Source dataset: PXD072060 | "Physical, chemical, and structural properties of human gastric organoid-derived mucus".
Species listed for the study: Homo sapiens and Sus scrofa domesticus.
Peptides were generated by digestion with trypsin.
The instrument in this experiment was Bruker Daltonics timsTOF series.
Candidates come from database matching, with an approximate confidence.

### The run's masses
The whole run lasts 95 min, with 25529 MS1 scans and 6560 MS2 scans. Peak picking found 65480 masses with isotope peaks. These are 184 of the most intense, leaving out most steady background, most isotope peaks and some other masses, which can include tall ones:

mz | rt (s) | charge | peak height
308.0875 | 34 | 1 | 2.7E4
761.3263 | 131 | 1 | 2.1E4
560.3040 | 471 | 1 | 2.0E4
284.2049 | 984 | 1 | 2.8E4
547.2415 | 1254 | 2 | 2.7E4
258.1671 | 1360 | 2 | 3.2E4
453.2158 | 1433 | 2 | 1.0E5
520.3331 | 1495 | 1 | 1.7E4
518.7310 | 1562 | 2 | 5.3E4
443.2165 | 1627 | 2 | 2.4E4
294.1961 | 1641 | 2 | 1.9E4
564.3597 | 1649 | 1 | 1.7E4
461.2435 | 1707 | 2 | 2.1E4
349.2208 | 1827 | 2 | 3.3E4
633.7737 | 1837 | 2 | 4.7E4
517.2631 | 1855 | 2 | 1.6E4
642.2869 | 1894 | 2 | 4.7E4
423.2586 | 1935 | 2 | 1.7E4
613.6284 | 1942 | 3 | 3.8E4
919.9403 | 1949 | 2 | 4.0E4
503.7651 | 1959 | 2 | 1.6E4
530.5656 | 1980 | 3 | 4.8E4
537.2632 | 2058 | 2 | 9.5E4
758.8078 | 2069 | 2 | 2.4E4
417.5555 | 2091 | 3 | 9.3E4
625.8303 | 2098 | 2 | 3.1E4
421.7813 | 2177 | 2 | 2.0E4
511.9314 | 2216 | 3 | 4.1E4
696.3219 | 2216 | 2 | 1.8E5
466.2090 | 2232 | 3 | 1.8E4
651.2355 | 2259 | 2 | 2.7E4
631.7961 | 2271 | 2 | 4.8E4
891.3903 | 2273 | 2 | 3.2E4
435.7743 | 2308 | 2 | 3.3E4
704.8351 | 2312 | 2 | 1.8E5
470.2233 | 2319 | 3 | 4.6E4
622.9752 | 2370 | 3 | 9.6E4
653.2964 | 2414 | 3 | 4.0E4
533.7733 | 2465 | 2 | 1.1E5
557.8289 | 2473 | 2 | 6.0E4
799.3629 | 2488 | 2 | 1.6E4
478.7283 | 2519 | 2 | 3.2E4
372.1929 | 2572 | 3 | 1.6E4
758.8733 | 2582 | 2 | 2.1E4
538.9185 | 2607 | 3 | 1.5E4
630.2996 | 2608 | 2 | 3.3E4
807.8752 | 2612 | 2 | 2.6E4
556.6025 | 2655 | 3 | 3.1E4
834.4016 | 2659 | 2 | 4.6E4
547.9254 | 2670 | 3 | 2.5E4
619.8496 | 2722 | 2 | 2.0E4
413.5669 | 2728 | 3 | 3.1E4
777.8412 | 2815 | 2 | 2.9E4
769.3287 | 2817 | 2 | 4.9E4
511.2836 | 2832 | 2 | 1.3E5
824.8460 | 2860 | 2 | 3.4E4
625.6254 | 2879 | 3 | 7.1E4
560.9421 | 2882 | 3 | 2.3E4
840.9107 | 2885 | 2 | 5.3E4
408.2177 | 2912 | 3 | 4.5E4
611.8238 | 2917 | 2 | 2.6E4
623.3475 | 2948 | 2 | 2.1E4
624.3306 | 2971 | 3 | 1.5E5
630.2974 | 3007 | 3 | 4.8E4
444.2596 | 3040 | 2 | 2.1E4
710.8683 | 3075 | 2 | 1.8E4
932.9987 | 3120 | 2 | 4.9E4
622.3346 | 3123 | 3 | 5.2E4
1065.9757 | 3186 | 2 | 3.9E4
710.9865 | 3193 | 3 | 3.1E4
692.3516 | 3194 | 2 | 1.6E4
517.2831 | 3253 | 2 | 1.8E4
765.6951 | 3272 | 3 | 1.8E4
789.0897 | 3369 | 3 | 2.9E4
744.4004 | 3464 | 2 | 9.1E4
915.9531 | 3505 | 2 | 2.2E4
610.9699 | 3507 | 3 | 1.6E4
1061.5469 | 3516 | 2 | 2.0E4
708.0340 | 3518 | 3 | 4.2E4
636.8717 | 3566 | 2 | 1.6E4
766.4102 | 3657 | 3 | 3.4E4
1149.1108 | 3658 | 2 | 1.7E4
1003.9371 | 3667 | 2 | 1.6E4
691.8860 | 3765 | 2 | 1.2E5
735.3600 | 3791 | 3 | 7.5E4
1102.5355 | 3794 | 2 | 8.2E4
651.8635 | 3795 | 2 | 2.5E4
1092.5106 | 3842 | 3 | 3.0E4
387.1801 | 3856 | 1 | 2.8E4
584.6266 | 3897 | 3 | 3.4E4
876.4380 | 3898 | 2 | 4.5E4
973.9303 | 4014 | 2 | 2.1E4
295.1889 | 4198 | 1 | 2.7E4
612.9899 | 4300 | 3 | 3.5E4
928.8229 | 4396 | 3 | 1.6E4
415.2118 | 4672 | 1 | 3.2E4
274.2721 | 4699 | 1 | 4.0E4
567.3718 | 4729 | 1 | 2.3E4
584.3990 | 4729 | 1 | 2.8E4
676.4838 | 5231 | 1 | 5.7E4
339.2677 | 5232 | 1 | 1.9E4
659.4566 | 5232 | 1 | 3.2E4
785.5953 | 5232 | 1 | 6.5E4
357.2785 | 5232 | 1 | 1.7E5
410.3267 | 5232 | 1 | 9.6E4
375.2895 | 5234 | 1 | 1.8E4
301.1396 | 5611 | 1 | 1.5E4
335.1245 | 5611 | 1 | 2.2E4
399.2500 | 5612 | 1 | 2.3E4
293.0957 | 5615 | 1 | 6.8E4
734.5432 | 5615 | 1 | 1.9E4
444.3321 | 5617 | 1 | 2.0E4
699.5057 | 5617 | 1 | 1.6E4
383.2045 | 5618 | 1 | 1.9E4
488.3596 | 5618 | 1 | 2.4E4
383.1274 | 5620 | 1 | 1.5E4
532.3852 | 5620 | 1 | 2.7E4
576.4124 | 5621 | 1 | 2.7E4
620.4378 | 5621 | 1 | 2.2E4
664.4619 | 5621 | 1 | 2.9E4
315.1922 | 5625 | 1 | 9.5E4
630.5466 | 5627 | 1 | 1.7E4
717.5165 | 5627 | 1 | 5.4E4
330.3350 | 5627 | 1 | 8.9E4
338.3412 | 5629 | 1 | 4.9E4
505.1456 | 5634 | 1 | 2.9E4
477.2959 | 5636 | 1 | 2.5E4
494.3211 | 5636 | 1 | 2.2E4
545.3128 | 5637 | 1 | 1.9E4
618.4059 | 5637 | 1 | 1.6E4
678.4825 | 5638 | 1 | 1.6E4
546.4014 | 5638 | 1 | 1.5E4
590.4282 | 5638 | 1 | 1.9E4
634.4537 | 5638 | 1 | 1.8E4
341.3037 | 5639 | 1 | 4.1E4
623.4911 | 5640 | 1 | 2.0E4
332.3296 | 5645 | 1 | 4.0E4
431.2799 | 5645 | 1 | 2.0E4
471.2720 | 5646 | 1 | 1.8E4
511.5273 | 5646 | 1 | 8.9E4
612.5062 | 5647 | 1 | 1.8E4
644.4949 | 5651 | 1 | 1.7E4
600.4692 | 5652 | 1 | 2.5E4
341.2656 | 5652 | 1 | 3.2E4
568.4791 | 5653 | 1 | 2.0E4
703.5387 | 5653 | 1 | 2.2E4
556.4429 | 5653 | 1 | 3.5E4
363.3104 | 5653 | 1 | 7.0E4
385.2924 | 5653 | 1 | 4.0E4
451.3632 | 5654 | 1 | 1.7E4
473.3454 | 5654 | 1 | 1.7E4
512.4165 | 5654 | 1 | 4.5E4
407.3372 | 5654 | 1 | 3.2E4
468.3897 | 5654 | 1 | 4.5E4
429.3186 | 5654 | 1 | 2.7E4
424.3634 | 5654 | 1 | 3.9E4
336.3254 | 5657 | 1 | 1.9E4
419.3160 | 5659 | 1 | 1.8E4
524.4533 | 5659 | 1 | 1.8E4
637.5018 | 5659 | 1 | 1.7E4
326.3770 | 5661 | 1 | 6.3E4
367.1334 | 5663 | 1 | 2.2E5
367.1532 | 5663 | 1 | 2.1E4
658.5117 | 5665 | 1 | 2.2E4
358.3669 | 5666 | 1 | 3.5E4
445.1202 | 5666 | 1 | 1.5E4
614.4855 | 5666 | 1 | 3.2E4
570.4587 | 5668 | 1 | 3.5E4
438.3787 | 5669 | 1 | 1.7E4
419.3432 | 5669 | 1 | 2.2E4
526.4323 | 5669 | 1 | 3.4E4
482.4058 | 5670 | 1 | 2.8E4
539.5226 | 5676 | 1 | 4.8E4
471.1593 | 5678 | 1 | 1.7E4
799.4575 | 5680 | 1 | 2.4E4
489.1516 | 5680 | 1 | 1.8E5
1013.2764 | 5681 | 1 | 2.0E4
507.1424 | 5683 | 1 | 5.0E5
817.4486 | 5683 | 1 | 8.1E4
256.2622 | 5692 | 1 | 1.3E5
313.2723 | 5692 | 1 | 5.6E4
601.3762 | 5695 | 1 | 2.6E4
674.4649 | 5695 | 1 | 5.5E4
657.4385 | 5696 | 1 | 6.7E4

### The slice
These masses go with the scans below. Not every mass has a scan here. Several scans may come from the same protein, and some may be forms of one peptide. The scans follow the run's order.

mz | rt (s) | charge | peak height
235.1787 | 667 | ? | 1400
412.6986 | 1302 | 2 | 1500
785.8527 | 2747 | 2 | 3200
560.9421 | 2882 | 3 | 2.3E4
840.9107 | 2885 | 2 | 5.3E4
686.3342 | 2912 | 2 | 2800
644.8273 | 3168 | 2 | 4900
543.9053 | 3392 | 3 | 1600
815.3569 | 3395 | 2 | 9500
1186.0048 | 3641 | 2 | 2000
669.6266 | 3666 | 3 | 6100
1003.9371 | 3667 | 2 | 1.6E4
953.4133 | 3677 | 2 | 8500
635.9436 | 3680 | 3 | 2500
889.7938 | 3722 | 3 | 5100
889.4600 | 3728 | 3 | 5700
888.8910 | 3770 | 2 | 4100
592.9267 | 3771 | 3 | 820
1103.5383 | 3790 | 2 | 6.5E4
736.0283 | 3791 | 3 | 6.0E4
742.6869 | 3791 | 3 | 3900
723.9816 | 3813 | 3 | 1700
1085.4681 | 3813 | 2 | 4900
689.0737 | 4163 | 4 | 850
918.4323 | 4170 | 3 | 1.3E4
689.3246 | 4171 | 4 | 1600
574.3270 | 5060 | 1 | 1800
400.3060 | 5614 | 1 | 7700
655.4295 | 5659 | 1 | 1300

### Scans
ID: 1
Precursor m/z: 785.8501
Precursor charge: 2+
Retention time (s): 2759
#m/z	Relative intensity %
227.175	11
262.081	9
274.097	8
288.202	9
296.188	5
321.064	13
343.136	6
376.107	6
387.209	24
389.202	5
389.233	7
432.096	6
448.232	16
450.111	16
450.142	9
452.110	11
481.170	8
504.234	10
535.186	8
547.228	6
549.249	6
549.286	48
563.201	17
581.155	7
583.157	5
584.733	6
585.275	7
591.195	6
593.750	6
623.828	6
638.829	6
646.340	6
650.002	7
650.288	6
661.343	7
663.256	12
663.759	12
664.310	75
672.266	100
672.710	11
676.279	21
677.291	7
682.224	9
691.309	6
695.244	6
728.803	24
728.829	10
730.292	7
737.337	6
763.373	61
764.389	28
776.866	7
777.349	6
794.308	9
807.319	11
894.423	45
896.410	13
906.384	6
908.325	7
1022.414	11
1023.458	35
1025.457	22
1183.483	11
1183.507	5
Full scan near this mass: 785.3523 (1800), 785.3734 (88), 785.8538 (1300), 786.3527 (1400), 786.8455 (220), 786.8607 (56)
Best candidate: ILC(+57.02)C(+57.02)EMVDTC(+57.02)LR selected as M+1
Estimated probability: 99%
From: Mucin-5AC (A0A4X1UH20, Sus scrofa)
Peak assignments: {"288.202": "y2", "448.232": "y3", "549.286": "y4", "664.310": "y5", "763.373": "y6", "894.423": "y7", "1023.458": "y8", "1183.483": "y9", "672.266": "y10^2", "728.803": "y11^2", "227.175": "b2", "387.209": "b3", "547.228": "b4", "676.279": "b5", "807.319": "b6", "906.384": "b7", "663.256": "y10-H2O^2", "663.759": "y10-NH3^2", "432.096": "C(+57.02)C(+57.02)E-H2O internal", "450.111": "C(+57.02)C(+57.02)E internal"}

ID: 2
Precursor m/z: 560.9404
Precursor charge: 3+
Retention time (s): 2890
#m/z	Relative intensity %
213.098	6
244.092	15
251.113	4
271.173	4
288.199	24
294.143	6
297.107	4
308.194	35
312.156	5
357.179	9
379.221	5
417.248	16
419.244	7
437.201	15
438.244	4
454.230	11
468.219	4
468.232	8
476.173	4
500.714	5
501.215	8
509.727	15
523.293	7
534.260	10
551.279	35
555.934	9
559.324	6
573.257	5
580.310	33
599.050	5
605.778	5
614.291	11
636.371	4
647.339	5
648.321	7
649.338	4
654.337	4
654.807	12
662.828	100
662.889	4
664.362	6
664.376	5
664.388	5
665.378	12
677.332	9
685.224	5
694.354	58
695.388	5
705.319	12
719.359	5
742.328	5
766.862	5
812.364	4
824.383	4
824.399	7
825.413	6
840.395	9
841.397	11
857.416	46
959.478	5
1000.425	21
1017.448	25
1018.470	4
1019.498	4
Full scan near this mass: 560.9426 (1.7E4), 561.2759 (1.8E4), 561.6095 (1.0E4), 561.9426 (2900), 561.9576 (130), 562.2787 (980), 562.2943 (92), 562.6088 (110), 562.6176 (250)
Best candidate: DQLPPIC(+57.02)YNYEIR
Estimated probability: 99%
From: Mucin-5AC (A0A4X1UH20, Sus scrofa)
Peak assignments: {"288.199": "y2", "417.248": "y3", "580.310": "y4", "694.354": "y5", "857.416": "y6", "1017.448": "y7", "614.291": "y9^2", "662.828": "y10^2", "719.359": "y11^2", "244.092": "b2", "357.179": "b3", "454.230": "b4", "551.279": "b5", "664.362": "b6", "824.399": "b7", "271.173": "y2-NH3", "677.332": "y5-NH3", "840.395": "y6-NH3", "1000.425": "y7-NH3", "500.714": "y7-NH3^2", "605.778": "y9-NH3^2", "437.201": "b4-NH3", "534.260": "b5-NH3", "647.339": "b6-NH3", "636.371": "a6", "468.232": "PPIC(+57.02) internal"}

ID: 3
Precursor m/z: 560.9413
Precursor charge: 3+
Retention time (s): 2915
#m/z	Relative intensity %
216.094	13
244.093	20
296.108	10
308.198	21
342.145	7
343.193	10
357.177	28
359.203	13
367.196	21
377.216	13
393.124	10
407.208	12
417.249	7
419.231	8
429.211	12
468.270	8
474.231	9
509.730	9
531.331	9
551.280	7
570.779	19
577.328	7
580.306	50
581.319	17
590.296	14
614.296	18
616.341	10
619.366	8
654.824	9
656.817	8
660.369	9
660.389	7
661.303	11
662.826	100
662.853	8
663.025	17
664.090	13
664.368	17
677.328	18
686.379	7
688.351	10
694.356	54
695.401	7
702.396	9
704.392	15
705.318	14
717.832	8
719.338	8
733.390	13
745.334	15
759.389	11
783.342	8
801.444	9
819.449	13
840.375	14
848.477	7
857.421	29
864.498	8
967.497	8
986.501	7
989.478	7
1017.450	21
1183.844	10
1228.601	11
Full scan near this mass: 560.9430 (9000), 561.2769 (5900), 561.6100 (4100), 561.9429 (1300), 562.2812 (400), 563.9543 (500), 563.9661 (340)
The same precursor as scan 2 and at about the same time. Recurring here: that scan's b6, y3, y4, y5, y6, y7, y9^2 and y10^2.
Best candidate: DQLPPIC(+57.02)YNYEIR
Estimated probability: 99%
From: Mucin-5AC (A0A4X1UH20, Sus scrofa)
Peak assignments: {"417.249": "y3", "580.306": "y4", "694.356": "y5", "857.421": "y6", "429.211": "y6^2", "1017.450": "y7", "614.296": "y9^2", "662.826": "y10^2", "244.093": "b2", "357.177": "b3", "551.280": "b5", "664.368": "b6", "677.328": "y5-NH3", "840.375": "y6-NH3", "216.094": "a2", "308.198": "LPP internal", "745.334": "PPIC(+57.02)YN internal"}

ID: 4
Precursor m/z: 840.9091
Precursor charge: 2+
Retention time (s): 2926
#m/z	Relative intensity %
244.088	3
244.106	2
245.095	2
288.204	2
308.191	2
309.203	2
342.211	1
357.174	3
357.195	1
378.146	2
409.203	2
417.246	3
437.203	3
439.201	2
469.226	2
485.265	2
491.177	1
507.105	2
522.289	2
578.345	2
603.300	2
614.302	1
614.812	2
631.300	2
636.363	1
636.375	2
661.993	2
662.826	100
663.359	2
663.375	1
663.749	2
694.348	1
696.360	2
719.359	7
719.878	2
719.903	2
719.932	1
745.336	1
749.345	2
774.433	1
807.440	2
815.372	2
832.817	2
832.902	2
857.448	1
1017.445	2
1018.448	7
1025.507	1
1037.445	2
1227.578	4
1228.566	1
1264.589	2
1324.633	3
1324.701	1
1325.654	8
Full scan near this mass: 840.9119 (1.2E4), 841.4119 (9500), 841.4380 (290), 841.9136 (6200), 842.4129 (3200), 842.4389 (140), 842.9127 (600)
The same neutral mass as scan 3, at another charge and at about the same time. Shared peaks include that scan's b2, b3, y3, y5, y7, y9^2 and y10^2.
Best candidate: DQLPPIC(+57.02)YNYEIR
Estimated probability: 99%
From: Mucin-5AC (A0A4X1UH20, Sus scrofa)
Peak assignments: {"288.204": "y2", "417.246": "y3", "694.348": "y5", "1017.445": "y7", "1227.578": "y9", "614.302": "y9^2", "1324.633": "y10", "662.826": "y10^2", "719.359": "y11^2", "244.088": "b2", "357.174": "b3", "1264.589": "b10", "437.203": "b4-NH3", "745.336": "PPIC(+57.02)YN internal"}

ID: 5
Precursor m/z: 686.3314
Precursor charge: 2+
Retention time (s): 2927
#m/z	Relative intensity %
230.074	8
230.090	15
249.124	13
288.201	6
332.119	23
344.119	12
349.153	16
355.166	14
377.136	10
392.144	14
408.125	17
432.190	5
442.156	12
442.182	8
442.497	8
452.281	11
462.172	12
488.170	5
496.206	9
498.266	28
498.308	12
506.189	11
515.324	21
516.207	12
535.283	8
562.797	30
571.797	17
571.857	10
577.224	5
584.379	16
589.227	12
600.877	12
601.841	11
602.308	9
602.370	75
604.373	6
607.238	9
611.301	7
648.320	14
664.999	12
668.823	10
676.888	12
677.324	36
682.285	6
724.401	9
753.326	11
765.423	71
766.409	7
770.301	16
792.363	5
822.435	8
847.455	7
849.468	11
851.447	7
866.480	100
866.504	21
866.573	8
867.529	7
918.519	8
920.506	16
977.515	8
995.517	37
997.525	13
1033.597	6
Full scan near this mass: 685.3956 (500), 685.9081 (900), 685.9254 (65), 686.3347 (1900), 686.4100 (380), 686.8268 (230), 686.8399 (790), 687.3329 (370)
Best candidate: GGDFETYSNILR
Estimated probability: 99%
From: Mucin-5AC (A0A4X1UH20, Sus scrofa)
Peak assignments: {"288.201": "y2", "515.324": "y4", "602.370": "y5", "765.423": "y6", "866.480": "y7", "995.517": "y8", "498.266": "y8^2", "571.797": "y9^2", "230.074": "b3", "506.189": "b5", "607.238": "b6", "770.301": "b7", "498.308": "y4-NH3", "977.515": "y8-H2O", "562.797": "y9-H2O^2", "488.170": "b5-H2O", "589.227": "b6-H2O", "677.324": "precursor-H2O^2", "392.144": "DFE internal"}

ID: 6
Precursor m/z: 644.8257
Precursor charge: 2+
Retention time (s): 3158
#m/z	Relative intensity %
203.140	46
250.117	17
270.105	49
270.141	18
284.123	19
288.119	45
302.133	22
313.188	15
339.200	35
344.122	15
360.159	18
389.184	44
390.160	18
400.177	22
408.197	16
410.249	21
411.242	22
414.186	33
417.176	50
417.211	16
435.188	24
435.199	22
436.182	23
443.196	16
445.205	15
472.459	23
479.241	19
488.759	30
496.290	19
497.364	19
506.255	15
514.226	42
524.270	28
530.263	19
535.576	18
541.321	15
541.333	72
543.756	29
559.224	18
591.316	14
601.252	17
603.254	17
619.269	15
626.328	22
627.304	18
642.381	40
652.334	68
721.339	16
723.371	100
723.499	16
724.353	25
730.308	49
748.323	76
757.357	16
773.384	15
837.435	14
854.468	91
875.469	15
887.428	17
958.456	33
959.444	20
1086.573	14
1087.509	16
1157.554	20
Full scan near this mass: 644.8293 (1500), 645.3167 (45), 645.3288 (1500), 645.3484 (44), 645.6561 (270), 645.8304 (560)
Best candidate: AESFPDTPLQAL
Estimated probability: 99%
From: Mucin-5AC (A0A4X1UH20, Sus scrofa)
Peak assignments: {"203.140": "y2", "541.333": "y5", "642.381": "y6", "854.468": "y8", "288.119": "b3", "435.188": "b4", "748.323": "b7", "958.456": "b9", "1157.554": "b11", "313.188": "y3-H2O", "837.435": "y8-NH3", "270.105": "b3-H2O", "417.176": "b4-H2O", "514.226": "b5-H2O", "730.308": "b7-H2O", "360.159": "FPD internal", "524.270": "PDTPL internal", "652.334": "PDTPLQ internal"}

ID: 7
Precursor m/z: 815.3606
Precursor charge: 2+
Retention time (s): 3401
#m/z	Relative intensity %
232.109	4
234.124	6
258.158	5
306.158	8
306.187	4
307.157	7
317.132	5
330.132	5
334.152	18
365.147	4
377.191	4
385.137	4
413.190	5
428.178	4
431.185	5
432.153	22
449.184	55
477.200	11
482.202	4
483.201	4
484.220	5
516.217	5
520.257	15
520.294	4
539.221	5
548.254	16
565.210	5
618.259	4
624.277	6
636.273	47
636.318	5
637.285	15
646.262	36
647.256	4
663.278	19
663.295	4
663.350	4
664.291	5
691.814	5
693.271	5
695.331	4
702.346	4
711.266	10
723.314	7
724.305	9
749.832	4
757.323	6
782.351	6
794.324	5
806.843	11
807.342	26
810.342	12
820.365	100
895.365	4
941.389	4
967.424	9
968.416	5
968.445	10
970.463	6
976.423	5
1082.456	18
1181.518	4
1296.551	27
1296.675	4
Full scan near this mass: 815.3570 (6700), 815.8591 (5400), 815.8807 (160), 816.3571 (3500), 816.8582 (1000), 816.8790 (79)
Best candidate: WFDVDFPSPGPHGGD
Estimated probability: 99%
From: Mucin-5AC (A0A4X1UH20, Sus scrofa)
Peak assignments: {"482.202": "y5", "539.221": "y6", "636.273": "y7", "723.314": "y8", "820.365": "y9", "967.424": "y10", "484.220": "y10^2", "1082.456": "y11", "1181.518": "y12", "1296.551": "y13", "334.152": "b2", "449.184": "b3", "548.254": "b4", "663.278": "b5", "810.342": "b6", "691.814": "b12^2", "618.259": "y7-H2O", "976.423": "b8-H2O", "306.158": "a2", "520.257": "a4", "782.351": "a6", "806.843": "precursor-NH3^2", "330.132": "DVD internal", "477.200": "FDVD internal"}

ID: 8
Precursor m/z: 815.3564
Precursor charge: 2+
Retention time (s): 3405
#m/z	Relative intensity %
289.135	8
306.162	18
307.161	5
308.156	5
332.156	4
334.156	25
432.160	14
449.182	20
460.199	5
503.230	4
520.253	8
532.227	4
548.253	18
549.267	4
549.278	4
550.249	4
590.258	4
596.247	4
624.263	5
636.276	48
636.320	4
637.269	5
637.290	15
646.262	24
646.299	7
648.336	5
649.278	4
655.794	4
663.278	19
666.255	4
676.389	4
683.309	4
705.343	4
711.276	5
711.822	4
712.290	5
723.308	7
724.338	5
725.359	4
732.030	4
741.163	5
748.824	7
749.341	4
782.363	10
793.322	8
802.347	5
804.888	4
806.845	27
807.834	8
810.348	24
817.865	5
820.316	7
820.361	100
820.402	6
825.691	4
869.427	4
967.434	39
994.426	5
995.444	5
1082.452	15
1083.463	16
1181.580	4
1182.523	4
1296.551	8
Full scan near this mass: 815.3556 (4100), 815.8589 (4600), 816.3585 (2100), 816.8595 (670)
Same precursor as scan 7 and at about the same time. Shared peaks include that scan's b5, b6, y7, y8, y9, y10, y11 and y13.
Best candidate: WFDVDFPSPGPHGGD
Estimated probability: 99%
From: Mucin-5AC (A0A4X1UH20, Sus scrofa)
Peak assignments: {"636.276": "y7", "723.308": "y8", "820.361": "y9", "967.434": "y10", "1082.452": "y11", "1296.551": "y13", "334.156": "b2", "449.182": "b3", "548.253": "b4", "663.278": "b5", "810.348": "b6", "994.426": "b8", "802.347": "y9-H2O", "306.162": "a2", "520.253": "a4", "806.845": "precursor-NH3^2", "1083.463": "y11 M+1"}

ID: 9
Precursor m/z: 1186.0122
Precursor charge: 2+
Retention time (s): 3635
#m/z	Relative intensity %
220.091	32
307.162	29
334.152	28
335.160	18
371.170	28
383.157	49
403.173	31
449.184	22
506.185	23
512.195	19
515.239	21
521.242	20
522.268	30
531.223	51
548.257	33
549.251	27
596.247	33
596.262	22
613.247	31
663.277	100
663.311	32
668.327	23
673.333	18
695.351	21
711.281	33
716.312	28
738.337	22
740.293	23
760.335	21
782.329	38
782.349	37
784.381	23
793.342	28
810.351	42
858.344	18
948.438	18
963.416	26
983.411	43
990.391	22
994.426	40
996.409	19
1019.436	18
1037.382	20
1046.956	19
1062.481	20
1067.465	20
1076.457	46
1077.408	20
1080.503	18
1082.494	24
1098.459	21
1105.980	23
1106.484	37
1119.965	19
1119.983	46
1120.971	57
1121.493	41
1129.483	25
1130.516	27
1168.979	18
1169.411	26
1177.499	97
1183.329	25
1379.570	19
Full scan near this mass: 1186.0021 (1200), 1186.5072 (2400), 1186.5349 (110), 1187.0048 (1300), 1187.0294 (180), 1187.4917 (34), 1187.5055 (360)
Against scan 7, this peptide measures about 741.30 Da heavier. Shared peaks include scan 7's b2, b3, b4, b5 and b6.
Best candidate: WFDVDFPSPGPHGGDFETYSN
Estimated probability: 99%
From: Mucin-5AC (A0A4X1UH20, Sus scrofa)
Peak assignments: {"220.091": "y2", "383.157": "y3", "613.247": "y5", "1019.436": "y19^2", "334.152": "b2", "449.184": "b3", "548.257": "b4", "663.277": "b5", "810.351": "b6", "994.426": "b8", "1076.457": "b19^2", "1119.965": "b20^2", "1130.516": "b10-H2O", "1067.465": "b19-H2O^2", "782.349": "a6", "1177.499": "precursor-NH3^2"}

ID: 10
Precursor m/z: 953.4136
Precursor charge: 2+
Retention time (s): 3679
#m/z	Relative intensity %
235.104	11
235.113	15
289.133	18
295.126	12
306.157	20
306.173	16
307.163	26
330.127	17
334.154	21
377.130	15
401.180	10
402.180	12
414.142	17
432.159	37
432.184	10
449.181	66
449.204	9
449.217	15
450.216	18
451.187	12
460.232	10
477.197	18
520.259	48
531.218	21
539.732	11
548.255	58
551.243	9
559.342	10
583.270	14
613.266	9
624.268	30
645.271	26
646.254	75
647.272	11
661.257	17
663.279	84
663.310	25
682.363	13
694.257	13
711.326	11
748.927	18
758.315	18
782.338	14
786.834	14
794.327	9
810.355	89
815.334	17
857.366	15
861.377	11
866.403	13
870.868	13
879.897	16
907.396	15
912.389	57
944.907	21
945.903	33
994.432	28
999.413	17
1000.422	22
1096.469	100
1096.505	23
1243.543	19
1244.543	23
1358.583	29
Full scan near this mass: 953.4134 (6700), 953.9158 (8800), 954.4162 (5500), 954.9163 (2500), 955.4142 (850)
Against scan 7, this peptide measures about 276.11 Da heavier. Recurring here: that scan's b2, b3, b4, b5 and b6. Shifted by that mass: scan 7's y5 to 758.315 (y7 here), y6 to 815.334 (y8 here), y7 to 912.389 (y9 here), y8 to 999.413 (y10 here), y9 to 1096.469 (y11 here).
Best candidate: WFDVDFPSPGPHGGDFE
Estimated probability: 99%
From: Mucin-5AC (A0A4X1UH20, Sus scrofa)
Peak assignments: {"295.126": "y2", "661.257": "y6", "758.315": "y7", "815.334": "y8", "912.389": "y9", "999.413": "y10", "1096.469": "y11", "1243.543": "y12", "1358.583": "y13", "786.834": "y15^2", "334.154": "b2", "449.181": "b3", "548.255": "b4", "663.279": "b5", "810.355": "b6", "907.396": "b7", "994.432": "b8", "879.897": "b16^2", "539.732": "y11-H2O^2", "613.266": "y12-H2O^2", "645.271": "b5-H2O", "711.326": "b13-H2O^2", "870.868": "b16-H2O^2", "306.157": "a2", "520.259": "a4", "944.907": "precursor-NH3^2", "330.127": "DVD internal", "477.197": "FDVD internal", "1244.543": "y12 M+1"}

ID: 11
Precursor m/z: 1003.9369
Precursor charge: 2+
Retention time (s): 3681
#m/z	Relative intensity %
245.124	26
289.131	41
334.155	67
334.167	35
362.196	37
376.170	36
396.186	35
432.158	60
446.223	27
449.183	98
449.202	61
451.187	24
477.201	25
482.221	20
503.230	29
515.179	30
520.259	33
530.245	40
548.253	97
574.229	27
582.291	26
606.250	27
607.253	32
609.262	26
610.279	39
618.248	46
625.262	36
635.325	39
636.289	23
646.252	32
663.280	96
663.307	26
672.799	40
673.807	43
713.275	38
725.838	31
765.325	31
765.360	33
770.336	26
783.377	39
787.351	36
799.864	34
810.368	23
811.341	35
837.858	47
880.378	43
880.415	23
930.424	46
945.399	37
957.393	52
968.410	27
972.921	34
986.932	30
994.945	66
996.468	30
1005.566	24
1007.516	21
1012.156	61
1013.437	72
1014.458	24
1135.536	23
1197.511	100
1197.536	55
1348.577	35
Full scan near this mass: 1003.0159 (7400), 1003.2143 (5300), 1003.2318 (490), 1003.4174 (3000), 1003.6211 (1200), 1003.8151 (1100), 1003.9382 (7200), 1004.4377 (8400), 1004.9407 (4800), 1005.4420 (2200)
Against scan 10, this peptide measures about 101.05 Da heavier. The peaks in common include scan 10's b2, b3, b4 and b5. Shifted by that mass: that scan's y9 to 1013.437 (y10 here), y11 to 1197.511 (y12 here).
Best candidate: WFDVDFPSPGPHGGDFET
Estimated probability: 90%
From: Mucin-5AC (A0A4X1UH20, Sus scrofa)
Peak assignments: {"1013.437": "y10", "1197.511": "y12", "672.799": "y13^2", "334.155": "b2", "449.183": "b3", "548.253": "b4", "663.280": "b5", "530.245": "b4-H2O", "520.259": "a4", "477.201": "FDVD internal"}

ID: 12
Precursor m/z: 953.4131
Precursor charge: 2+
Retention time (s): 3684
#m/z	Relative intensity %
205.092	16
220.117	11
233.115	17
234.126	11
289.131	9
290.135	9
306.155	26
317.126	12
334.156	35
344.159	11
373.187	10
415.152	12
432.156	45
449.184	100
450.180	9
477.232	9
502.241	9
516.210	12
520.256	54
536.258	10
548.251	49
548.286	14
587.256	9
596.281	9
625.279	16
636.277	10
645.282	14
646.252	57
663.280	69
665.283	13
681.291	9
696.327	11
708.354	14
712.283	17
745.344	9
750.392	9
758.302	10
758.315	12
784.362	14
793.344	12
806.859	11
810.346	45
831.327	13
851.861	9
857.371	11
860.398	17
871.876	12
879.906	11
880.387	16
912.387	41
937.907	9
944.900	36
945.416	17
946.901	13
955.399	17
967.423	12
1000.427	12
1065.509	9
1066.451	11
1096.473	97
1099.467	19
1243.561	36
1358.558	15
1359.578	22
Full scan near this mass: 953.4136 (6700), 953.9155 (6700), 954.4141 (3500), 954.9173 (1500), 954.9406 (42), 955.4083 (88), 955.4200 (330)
Same precursor as scan 10 and at about the same time. The peaks in common include that scan's b3, b4, b5, b6, y7, y9, y11 and y13.
Best candidate: WFDVDFPSPGPHGGDFE
Estimated probability: 90%
From: Mucin-5AC (A0A4X1UH20, Sus scrofa)
Peak assignments: {"758.315": "y7", "912.387": "y9", "1096.473": "y11", "1358.558": "y13", "334.156": "b2", "449.184": "b3", "548.251": "b4", "663.280": "b5", "810.346": "b6", "520.256": "a4", "944.900": "precursor-NH3^2"}

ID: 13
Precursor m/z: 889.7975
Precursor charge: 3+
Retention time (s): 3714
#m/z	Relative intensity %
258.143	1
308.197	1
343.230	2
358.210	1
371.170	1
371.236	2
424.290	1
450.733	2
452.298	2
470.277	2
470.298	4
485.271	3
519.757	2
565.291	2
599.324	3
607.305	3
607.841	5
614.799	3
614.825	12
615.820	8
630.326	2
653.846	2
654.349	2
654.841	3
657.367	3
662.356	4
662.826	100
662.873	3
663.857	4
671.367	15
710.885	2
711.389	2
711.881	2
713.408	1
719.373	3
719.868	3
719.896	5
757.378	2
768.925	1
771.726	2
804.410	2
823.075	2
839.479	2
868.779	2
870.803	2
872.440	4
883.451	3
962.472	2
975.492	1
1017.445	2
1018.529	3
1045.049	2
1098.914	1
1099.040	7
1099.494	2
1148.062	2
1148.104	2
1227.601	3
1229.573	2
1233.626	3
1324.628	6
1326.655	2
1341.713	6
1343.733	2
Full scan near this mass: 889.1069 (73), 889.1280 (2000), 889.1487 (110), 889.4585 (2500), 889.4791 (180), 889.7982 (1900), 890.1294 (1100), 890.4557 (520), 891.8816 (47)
Best candidate: TVGLVC(+57.02)LNKDQLPPIC(+57.02)YNYEIR selected as M+2
Estimated probability: 90%
From: Mucin-5AC (A0A4X1UH20, Sus scrofa)
Peak assignments: {"1017.445": "y7", "1227.601": "y9", "1324.628": "y10", "662.826": "y10^2", "719.373": "y11^2", "1018.529": "y16^2", "1148.062": "y18^2", "258.143": "b3", "371.236": "b4", "470.298": "b5", "630.326": "b6", "614.825": "b11^2", "1341.713": "b12", "671.367": "b12^2", "719.896": "b13^2", "662.356": "b12-H2O^2", "710.885": "b13-H2O^2", "711.389": "b13-NH3^2", "883.451": "precursor-NH3^3", "308.197": "LPP internal", "485.271": "KDQL internal"}

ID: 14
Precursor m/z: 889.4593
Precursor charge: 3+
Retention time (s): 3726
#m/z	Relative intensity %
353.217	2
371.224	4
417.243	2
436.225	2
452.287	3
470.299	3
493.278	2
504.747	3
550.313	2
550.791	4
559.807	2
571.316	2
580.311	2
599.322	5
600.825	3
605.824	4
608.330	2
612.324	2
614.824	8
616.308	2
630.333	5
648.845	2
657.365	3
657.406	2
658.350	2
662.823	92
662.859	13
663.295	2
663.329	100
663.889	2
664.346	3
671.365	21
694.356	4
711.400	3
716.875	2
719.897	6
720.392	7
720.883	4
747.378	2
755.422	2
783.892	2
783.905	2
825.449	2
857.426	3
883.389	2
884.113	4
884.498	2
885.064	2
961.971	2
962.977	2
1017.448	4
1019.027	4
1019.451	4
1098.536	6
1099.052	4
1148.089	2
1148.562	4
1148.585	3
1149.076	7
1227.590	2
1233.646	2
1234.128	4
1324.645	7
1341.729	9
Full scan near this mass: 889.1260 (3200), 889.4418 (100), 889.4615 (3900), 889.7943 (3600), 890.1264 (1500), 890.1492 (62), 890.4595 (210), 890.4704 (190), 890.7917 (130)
Best candidate: TVGLVC(+57.02)LNKDQLPPIC(+57.02)YNYEIR selected as M+1
Estimated probability: 99%
From: Mucin-5AC (A0A4X1UH20, Sus scrofa)
Peak assignments: {"417.243": "y3", "580.311": "y4", "694.356": "y5", "857.426": "y6", "1017.448": "y7", "1227.590": "y9", "1324.645": "y10", "662.823": "y10^2", "961.971": "y15^2", "1098.536": "y17^2", "1148.089": "y18^2", "371.224": "b4", "470.299": "b5", "630.333": "b6", "493.278": "b9^2", "550.791": "b10^2", "614.824": "b11^2", "1341.729": "b12", "671.365": "b12^2", "719.897": "b13^2", "353.217": "b4-H2O", "452.287": "b5-H2O", "612.324": "b6-H2O", "605.824": "b11-H2O^2", "662.859": "b12-NH3^2", "663.329": "y10^2 M+1", "1148.585": "y18^2 M+1"}

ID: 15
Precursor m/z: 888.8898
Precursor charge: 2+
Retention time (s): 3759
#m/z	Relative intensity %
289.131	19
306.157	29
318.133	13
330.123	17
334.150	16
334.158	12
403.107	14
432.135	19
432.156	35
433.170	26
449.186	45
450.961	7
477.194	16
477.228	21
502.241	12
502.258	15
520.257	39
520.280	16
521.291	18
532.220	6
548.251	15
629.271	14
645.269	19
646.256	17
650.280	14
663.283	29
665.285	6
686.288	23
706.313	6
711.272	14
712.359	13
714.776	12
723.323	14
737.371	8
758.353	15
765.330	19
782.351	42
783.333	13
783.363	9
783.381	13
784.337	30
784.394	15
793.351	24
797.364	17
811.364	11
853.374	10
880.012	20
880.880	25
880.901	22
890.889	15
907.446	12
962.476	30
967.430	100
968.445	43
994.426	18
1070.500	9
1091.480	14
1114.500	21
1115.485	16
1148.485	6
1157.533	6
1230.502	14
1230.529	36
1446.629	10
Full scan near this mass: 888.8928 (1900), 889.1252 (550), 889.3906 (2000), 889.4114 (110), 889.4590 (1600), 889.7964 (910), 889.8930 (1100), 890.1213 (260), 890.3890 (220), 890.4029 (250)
Against scan 12, this peptide measures about 129.05 Da lighter. Recurring here: scan 12's b2, b3, b4 and b5. Moved by the same mass: scan 12's y7 to 629.271 (y6 here), y9 to 783.333 (y8 here), y11 to 967.430 (y10 here).
Best candidate: WFDVDFPSPGPHGGDF
Estimated probability: 99%
From: Mucin-5AC (A0A4X1UH20, Sus scrofa)
Peak assignments: {"532.220": "y5", "629.271": "y6", "686.288": "y7", "783.333": "y8", "967.430": "y10", "1114.500": "y11", "334.158": "b2", "449.186": "b3", "548.251": "b4", "663.283": "b5", "994.426": "b8", "1091.480": "b9", "1148.485": "b10", "765.330": "y8-H2O", "645.269": "b5-H2O", "306.157": "a2", "520.257": "a4"}

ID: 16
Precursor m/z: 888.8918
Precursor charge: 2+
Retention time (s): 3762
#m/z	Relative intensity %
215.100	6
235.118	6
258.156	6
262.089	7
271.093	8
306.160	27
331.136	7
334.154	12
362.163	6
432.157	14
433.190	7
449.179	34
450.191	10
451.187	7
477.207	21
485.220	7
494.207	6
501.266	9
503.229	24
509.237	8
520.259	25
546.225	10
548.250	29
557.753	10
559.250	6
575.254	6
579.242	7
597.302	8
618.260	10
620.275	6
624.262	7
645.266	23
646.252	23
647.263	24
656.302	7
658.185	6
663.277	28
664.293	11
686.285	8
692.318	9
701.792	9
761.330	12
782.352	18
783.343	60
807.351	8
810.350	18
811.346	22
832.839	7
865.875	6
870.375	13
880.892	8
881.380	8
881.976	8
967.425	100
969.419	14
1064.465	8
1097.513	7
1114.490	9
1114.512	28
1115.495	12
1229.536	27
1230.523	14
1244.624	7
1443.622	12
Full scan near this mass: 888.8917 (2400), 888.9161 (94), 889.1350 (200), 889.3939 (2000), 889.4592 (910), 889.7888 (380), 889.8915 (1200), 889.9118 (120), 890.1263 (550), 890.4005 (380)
Same precursor as scan 15 and at about the same time. The peaks in common include that scan's b2, b3, b4, b5, y7, y8, y10 and y11.
Best candidate: WFDVDFPSPGPHGGDF
Estimated probability: 99%
From: Mucin-5AC (A0A4X1UH20, Sus scrofa)
Peak assignments: {"686.285": "y7", "783.343": "y8", "870.375": "y9", "967.425": "y10", "1114.490": "y11", "557.753": "y11^2", "1229.536": "y12", "1443.622": "y14", "334.154": "b2", "449.179": "b3", "548.250": "b4", "663.277": "b5", "810.350": "b6", "645.266": "b5-H2O", "306.160": "a2", "520.259": "a4", "782.352": "a6", "235.118": "PH internal"}

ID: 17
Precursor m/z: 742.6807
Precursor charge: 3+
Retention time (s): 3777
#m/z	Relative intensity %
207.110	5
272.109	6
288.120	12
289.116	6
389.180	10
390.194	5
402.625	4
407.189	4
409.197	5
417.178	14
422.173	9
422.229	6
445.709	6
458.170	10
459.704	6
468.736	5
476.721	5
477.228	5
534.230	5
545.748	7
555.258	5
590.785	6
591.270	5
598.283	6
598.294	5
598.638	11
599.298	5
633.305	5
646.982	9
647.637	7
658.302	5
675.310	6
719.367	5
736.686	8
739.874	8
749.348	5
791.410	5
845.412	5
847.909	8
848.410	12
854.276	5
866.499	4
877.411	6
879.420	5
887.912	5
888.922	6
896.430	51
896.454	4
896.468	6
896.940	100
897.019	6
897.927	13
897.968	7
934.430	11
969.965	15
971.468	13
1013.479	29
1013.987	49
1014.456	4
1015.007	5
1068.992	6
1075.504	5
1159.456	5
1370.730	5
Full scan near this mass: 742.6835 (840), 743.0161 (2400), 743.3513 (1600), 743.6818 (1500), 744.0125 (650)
Best candidate: AESFPDTPLQALGQDVIC(+57.02)DK + a sodium ion in place of a proton (+21.982 Da) (site open)
Estimated probability: 40%
From: Mucin-5AC (A0A4X1UH20, Sus scrofa), if the peptide is right
Peak assignments: {"422.173": "y3", "749.348": "y6", "877.411": "y7", "934.430": "y8", "847.909": "y15^2", "896.430": "y16^2", "969.965": "y17^2", "646.982": "y17^3", "1013.479": "y18^2", "288.120": "b3", "887.912": "y16-NH3^2", "1068.992": "y19-H2O^2", "417.178": "b4-H2O", "736.686": "precursor-H2O^3", "848.410": "y15^2 M+1", "896.940": "y16^2 M+1", "1013.987": "y18^2 M+1"}

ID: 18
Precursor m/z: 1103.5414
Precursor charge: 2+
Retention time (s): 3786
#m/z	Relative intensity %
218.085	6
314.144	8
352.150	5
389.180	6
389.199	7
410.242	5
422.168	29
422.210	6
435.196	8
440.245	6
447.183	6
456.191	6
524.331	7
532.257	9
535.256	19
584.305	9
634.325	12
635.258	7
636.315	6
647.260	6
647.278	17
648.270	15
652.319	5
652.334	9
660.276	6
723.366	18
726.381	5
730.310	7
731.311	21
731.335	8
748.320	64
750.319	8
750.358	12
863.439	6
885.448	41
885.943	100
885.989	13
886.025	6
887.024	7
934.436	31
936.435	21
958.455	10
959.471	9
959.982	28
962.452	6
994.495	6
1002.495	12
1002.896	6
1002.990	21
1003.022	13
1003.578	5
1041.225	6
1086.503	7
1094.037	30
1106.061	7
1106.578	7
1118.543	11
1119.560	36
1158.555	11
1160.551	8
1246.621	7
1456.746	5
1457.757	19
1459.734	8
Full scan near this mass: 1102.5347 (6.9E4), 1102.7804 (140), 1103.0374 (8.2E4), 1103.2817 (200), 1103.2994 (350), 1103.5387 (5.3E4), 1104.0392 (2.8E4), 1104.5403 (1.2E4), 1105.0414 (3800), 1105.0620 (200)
Best candidate: AESFPDTPLQALGQDVIC(+57.02)DK selected as M+2
Estimated probability: 99%
From: Mucin-5AC (A0A4X1UH20, Sus scrofa)
Peak assignments: {"422.168": "y3", "535.256": "y4", "634.325": "y5", "934.436": "y8", "1118.543": "y10", "1246.621": "y11", "1456.746": "y13", "885.448": "y16^2", "1002.495": "y18^2", "647.260": "b6", "748.320": "b7", "958.455": "b9", "1086.503": "b10", "731.335": "y6-H2O", "730.310": "b7-H2O", "1094.037": "precursor-NH3^2", "410.242": "PLQA internal", "652.334": "PDTPLQ internal", "731.311": "b7-H2O M+1", "885.943": "y16^2 M+1", "1002.990": "y18^2 M+1", "1457.757": "y13 M+1"}

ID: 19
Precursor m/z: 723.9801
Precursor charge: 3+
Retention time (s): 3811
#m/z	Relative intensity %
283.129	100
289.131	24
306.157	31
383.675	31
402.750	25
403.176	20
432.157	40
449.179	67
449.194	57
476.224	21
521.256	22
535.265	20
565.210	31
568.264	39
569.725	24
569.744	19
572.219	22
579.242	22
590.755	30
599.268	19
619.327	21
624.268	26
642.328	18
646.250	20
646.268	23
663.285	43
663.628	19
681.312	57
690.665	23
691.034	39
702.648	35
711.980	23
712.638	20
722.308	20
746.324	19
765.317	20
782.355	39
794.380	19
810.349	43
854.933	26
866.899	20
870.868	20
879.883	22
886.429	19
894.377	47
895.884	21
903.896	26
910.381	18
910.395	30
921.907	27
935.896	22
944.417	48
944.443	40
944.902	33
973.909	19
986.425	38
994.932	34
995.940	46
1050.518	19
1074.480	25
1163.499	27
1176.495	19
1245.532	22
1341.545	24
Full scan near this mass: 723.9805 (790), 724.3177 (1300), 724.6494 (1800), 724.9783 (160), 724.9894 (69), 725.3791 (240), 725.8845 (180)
Against scan 11, the neutral mass is about 163.06 Da heavier. The peaks in common include scan 11's b3 and b5. Moved by the same mass: scan 11's y10 to 1176.495 (y11 here).
Best candidate: WFDVDFPSPGPHGGDFETY
Estimated probability: 90%
From: Mucin-5AC (A0A4X1UH20, Sus scrofa)
Peak assignments: {"283.129": "y2", "1176.495": "y11", "449.179": "b3", "663.285": "b5", "810.349": "b6", "879.883": "b16^2", "944.417": "b17^2", "994.932": "b18^2", "1245.532": "y12-H2O", "870.868": "b16-H2O^2", "306.157": "a2", "782.355": "a6"}

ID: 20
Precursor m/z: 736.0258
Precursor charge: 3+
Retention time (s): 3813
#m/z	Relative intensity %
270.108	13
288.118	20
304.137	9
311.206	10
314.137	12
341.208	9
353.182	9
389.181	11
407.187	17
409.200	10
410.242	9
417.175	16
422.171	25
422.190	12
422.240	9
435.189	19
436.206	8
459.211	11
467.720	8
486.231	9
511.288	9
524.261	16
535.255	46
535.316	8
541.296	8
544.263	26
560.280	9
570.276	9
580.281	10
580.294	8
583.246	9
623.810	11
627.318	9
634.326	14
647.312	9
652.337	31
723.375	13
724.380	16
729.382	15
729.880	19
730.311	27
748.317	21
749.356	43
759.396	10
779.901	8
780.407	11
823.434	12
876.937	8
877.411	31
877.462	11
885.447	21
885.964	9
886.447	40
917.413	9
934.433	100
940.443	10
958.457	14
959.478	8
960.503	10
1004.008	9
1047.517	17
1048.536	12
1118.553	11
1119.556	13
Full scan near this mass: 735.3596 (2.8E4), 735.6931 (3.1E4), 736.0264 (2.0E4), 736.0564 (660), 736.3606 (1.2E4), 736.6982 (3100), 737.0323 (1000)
Best candidate: AESFPDTPLQALGQDVIC(+57.02)DK selected as M+2
Estimated probability: 95%
From: Mucin-5AC (A0A4X1UH20, Sus scrofa)
Peak assignments: {"422.171": "y3", "535.255": "y4", "634.326": "y5", "749.356": "y6", "877.411": "y7", "934.433": "y8", "467.720": "y8^2", "1047.517": "y9", "524.261": "y9^2", "1118.553": "y10", "623.810": "y11^2", "885.447": "y16^2", "288.118": "b3", "435.189": "b4", "748.317": "b7", "958.457": "b9", "917.413": "y8-NH3", "459.211": "y8-NH3^2", "876.937": "y16-NH3^2", "270.108": "b3-H2O", "417.175": "b4-H2O", "730.311": "b7-H2O", "940.443": "b9-H2O", "314.137": "PDT internal", "410.242": "PLQA internal", "1119.556": "y10 M+1"}

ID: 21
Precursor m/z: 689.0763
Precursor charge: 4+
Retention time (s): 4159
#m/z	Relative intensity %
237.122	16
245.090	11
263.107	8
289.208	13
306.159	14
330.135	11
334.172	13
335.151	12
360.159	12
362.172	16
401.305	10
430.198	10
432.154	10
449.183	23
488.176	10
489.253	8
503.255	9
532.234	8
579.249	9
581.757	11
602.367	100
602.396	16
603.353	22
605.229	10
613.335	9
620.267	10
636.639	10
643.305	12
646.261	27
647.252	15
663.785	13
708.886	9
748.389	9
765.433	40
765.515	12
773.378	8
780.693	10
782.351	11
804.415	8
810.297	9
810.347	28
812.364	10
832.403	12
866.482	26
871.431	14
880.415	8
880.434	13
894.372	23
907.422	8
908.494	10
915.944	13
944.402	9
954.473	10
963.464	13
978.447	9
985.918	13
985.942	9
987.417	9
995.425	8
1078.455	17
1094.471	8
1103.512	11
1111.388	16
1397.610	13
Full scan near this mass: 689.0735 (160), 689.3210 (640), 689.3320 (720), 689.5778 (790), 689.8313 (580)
Against scan 9, this peptide measures about 382.27 Da heavier. Recurring here: that scan's b3 and b6. Moved by the same mass: that scan's y2 to 602.367 (y5 here), y3 to 765.433 (y6 here).
Best candidate: WFDVDFPSPGPHGGDFETYSNILR
Estimated probability: 90%
From: Mucin-5AC (A0A4X1UH20, Sus scrofa)
Peak assignments: {"602.367": "y5", "765.433": "y6", "866.482": "y7", "880.415": "y16^2", "1103.512": "y20^2", "449.183": "b3", "810.347": "b6", "944.402": "b17^2", "748.389": "y6-NH3", "489.253": "y8-H2O^2", "871.431": "y16-H2O^2", "963.464": "y18-H2O^2", "985.918": "b18-H2O^2", "306.159": "a2", "782.351": "a6", "360.159": "DFP internal", "362.172": "FDV internal"}

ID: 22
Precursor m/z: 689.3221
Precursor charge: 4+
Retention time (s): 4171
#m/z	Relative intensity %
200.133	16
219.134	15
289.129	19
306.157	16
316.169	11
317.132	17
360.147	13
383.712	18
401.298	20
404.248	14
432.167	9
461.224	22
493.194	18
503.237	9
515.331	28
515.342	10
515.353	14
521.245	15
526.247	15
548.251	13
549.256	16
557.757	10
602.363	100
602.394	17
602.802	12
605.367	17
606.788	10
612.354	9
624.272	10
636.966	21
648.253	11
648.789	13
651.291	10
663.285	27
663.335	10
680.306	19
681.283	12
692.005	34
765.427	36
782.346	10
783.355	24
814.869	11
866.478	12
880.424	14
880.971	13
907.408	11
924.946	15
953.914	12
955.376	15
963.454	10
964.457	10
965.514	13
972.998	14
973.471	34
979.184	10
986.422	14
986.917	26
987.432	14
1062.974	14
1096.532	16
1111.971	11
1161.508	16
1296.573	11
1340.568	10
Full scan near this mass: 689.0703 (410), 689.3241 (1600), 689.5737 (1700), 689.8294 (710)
Best candidate: WFDVDFPSPGPHGGDFETYSNILR selected as M+1
Estimated probability: 90%
From: Mucin-5AC (A0A4X1UH20, Sus scrofa)
Peak assignments: {"515.331": "y4", "602.363": "y5", "765.427": "y6", "866.478": "y7", "880.424": "y16^2", "548.251": "b4", "663.285": "b5", "907.408": "b7", "963.454": "y18-H2O^2", "306.157": "a2", "493.194": "DFET internal", "503.237": "PGPHGG internal", "549.256": "b4 M+1"}

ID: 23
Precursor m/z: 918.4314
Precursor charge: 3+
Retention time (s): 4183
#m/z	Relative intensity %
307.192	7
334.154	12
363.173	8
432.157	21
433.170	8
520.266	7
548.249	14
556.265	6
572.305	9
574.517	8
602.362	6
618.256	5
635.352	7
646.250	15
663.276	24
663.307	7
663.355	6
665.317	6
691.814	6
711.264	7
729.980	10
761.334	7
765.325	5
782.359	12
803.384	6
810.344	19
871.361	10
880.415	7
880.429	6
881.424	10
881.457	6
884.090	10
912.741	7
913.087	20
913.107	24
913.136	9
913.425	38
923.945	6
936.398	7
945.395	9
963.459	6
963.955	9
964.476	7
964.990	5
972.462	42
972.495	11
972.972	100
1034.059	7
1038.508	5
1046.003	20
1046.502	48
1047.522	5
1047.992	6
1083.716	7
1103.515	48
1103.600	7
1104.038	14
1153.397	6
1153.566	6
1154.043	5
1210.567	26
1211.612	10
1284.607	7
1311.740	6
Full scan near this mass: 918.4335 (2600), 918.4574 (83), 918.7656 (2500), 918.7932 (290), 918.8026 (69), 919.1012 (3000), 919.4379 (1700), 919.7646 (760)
Same neutral mass as scan 21, at another charge and at about the same time. Recurring here: that scan's b6, y5, y16^2 and y20^2.
Best candidate: WFDVDFPSPGPHGGDFETYSNILR
Estimated probability: 90%
From: Mucin-5AC (A0A4X1UH20, Sus scrofa)
Peak assignments: {"602.362": "y5", "803.384": "y14^2", "880.429": "y16^2", "923.945": "y17^2", "972.462": "y18^2", "1046.003": "y19^2", "1103.515": "y20^2", "1210.567": "y22^2", "334.154": "b2", "548.249": "b4", "663.276": "b5", "810.344": "b6", "691.814": "b12^2", "963.459": "y18-H2O^2", "963.955": "y18-NH3^2", "912.741": "precursor-NH3^3", "1046.502": "y19^2 M+1"}

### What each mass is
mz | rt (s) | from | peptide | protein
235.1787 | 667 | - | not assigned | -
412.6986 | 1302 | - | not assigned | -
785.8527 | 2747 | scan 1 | ILC(+57.02)C(+57.02)EMVDTC(+57.02)LR selected as M+1 | Mucin-5AC (A0A4X1UH20)
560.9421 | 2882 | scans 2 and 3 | DQLPPIC(+57.02)YNYEIR | Mucin-5AC (A0A4X1UH20)
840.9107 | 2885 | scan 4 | DQLPPIC(+57.02)YNYEIR | Mucin-5AC (A0A4X1UH20)
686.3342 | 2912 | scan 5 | GGDFETYSNILR | Mucin-5AC (A0A4X1UH20)
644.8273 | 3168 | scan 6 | AESFPDTPLQAL | Mucin-5AC (A0A4X1UH20)
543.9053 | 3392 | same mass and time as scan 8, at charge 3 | WFDVDFPSPGPHGGD | Mucin-5AC (A0A4X1UH20)
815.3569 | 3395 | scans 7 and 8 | WFDVDFPSPGPHGGD | Mucin-5AC (A0A4X1UH20)
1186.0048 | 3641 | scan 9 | WFDVDFPSPGPHGGDFETYSN | Mucin-5AC (A0A4X1UH20)
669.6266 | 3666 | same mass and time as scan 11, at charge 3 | WFDVDFPSPGPHGGDFET | Mucin-5AC (A0A4X1UH20)
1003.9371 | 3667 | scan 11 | WFDVDFPSPGPHGGDFET | Mucin-5AC (A0A4X1UH20)
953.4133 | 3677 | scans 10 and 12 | WFDVDFPSPGPHGGDFE | Mucin-5AC (A0A4X1UH20)
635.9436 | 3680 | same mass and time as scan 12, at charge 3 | WFDVDFPSPGPHGGDFE | Mucin-5AC (A0A4X1UH20)
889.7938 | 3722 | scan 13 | TVGLVC(+57.02)LNKDQLPPIC(+57.02)YNYEIR selected as M+2 | Mucin-5AC (A0A4X1UH20)
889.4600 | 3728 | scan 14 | TVGLVC(+57.02)LNKDQLPPIC(+57.02)YNYEIR selected as M+1 | Mucin-5AC (A0A4X1UH20)
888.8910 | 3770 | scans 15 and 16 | WFDVDFPSPGPHGGDF | Mucin-5AC (A0A4X1UH20)
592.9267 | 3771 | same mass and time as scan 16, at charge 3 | WFDVDFPSPGPHGGDF | Mucin-5AC (A0A4X1UH20)
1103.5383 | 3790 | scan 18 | AESFPDTPLQALGQDVIC(+57.02)DK selected as M+2 | Mucin-5AC (A0A4X1UH20)
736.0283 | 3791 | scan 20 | AESFPDTPLQALGQDVIC(+57.02)DK selected as M+2 | Mucin-5AC (A0A4X1UH20)
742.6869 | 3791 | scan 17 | AESFPDTPLQALGQDVIC(+57.02)DK and a sodium ion in place of a proton (+21.982 Da), position not fixed by the fragments (only a guess) | Mucin-5AC (A0A4X1UH20), if the peptide is right
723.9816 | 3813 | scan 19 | WFDVDFPSPGPHGGDFETY | Mucin-5AC (A0A4X1UH20)
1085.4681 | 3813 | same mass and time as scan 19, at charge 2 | WFDVDFPSPGPHGGDFETY | Mucin-5AC (A0A4X1UH20)
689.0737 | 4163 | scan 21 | WFDVDFPSPGPHGGDFETYSNILR | Mucin-5AC (A0A4X1UH20)
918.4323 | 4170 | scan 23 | WFDVDFPSPGPHGGDFETYSNILR | Mucin-5AC (A0A4X1UH20)
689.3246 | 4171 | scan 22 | WFDVDFPSPGPHGGDFETYSNILR selected as M+1 | Mucin-5AC (A0A4X1UH20)
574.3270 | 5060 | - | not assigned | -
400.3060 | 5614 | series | probably an ethoxylated polymer, one of a series 44.026 Da apart in neutral mass | -
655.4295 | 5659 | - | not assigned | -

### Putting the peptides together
- Scans 1, 2, 3, 4, 5, 6, 7, 8, 9, 10, 11, 12, 13, 14, 15, 16, 18, 19, 20, 21, 22 and 23: 13 peptides of Mucin-5AC (A0A4X1UH20, Sus scrofa). These scans cover residues 1591-1644 and 1711-1734 of its 3404 residues. Scan 17 may belong here too.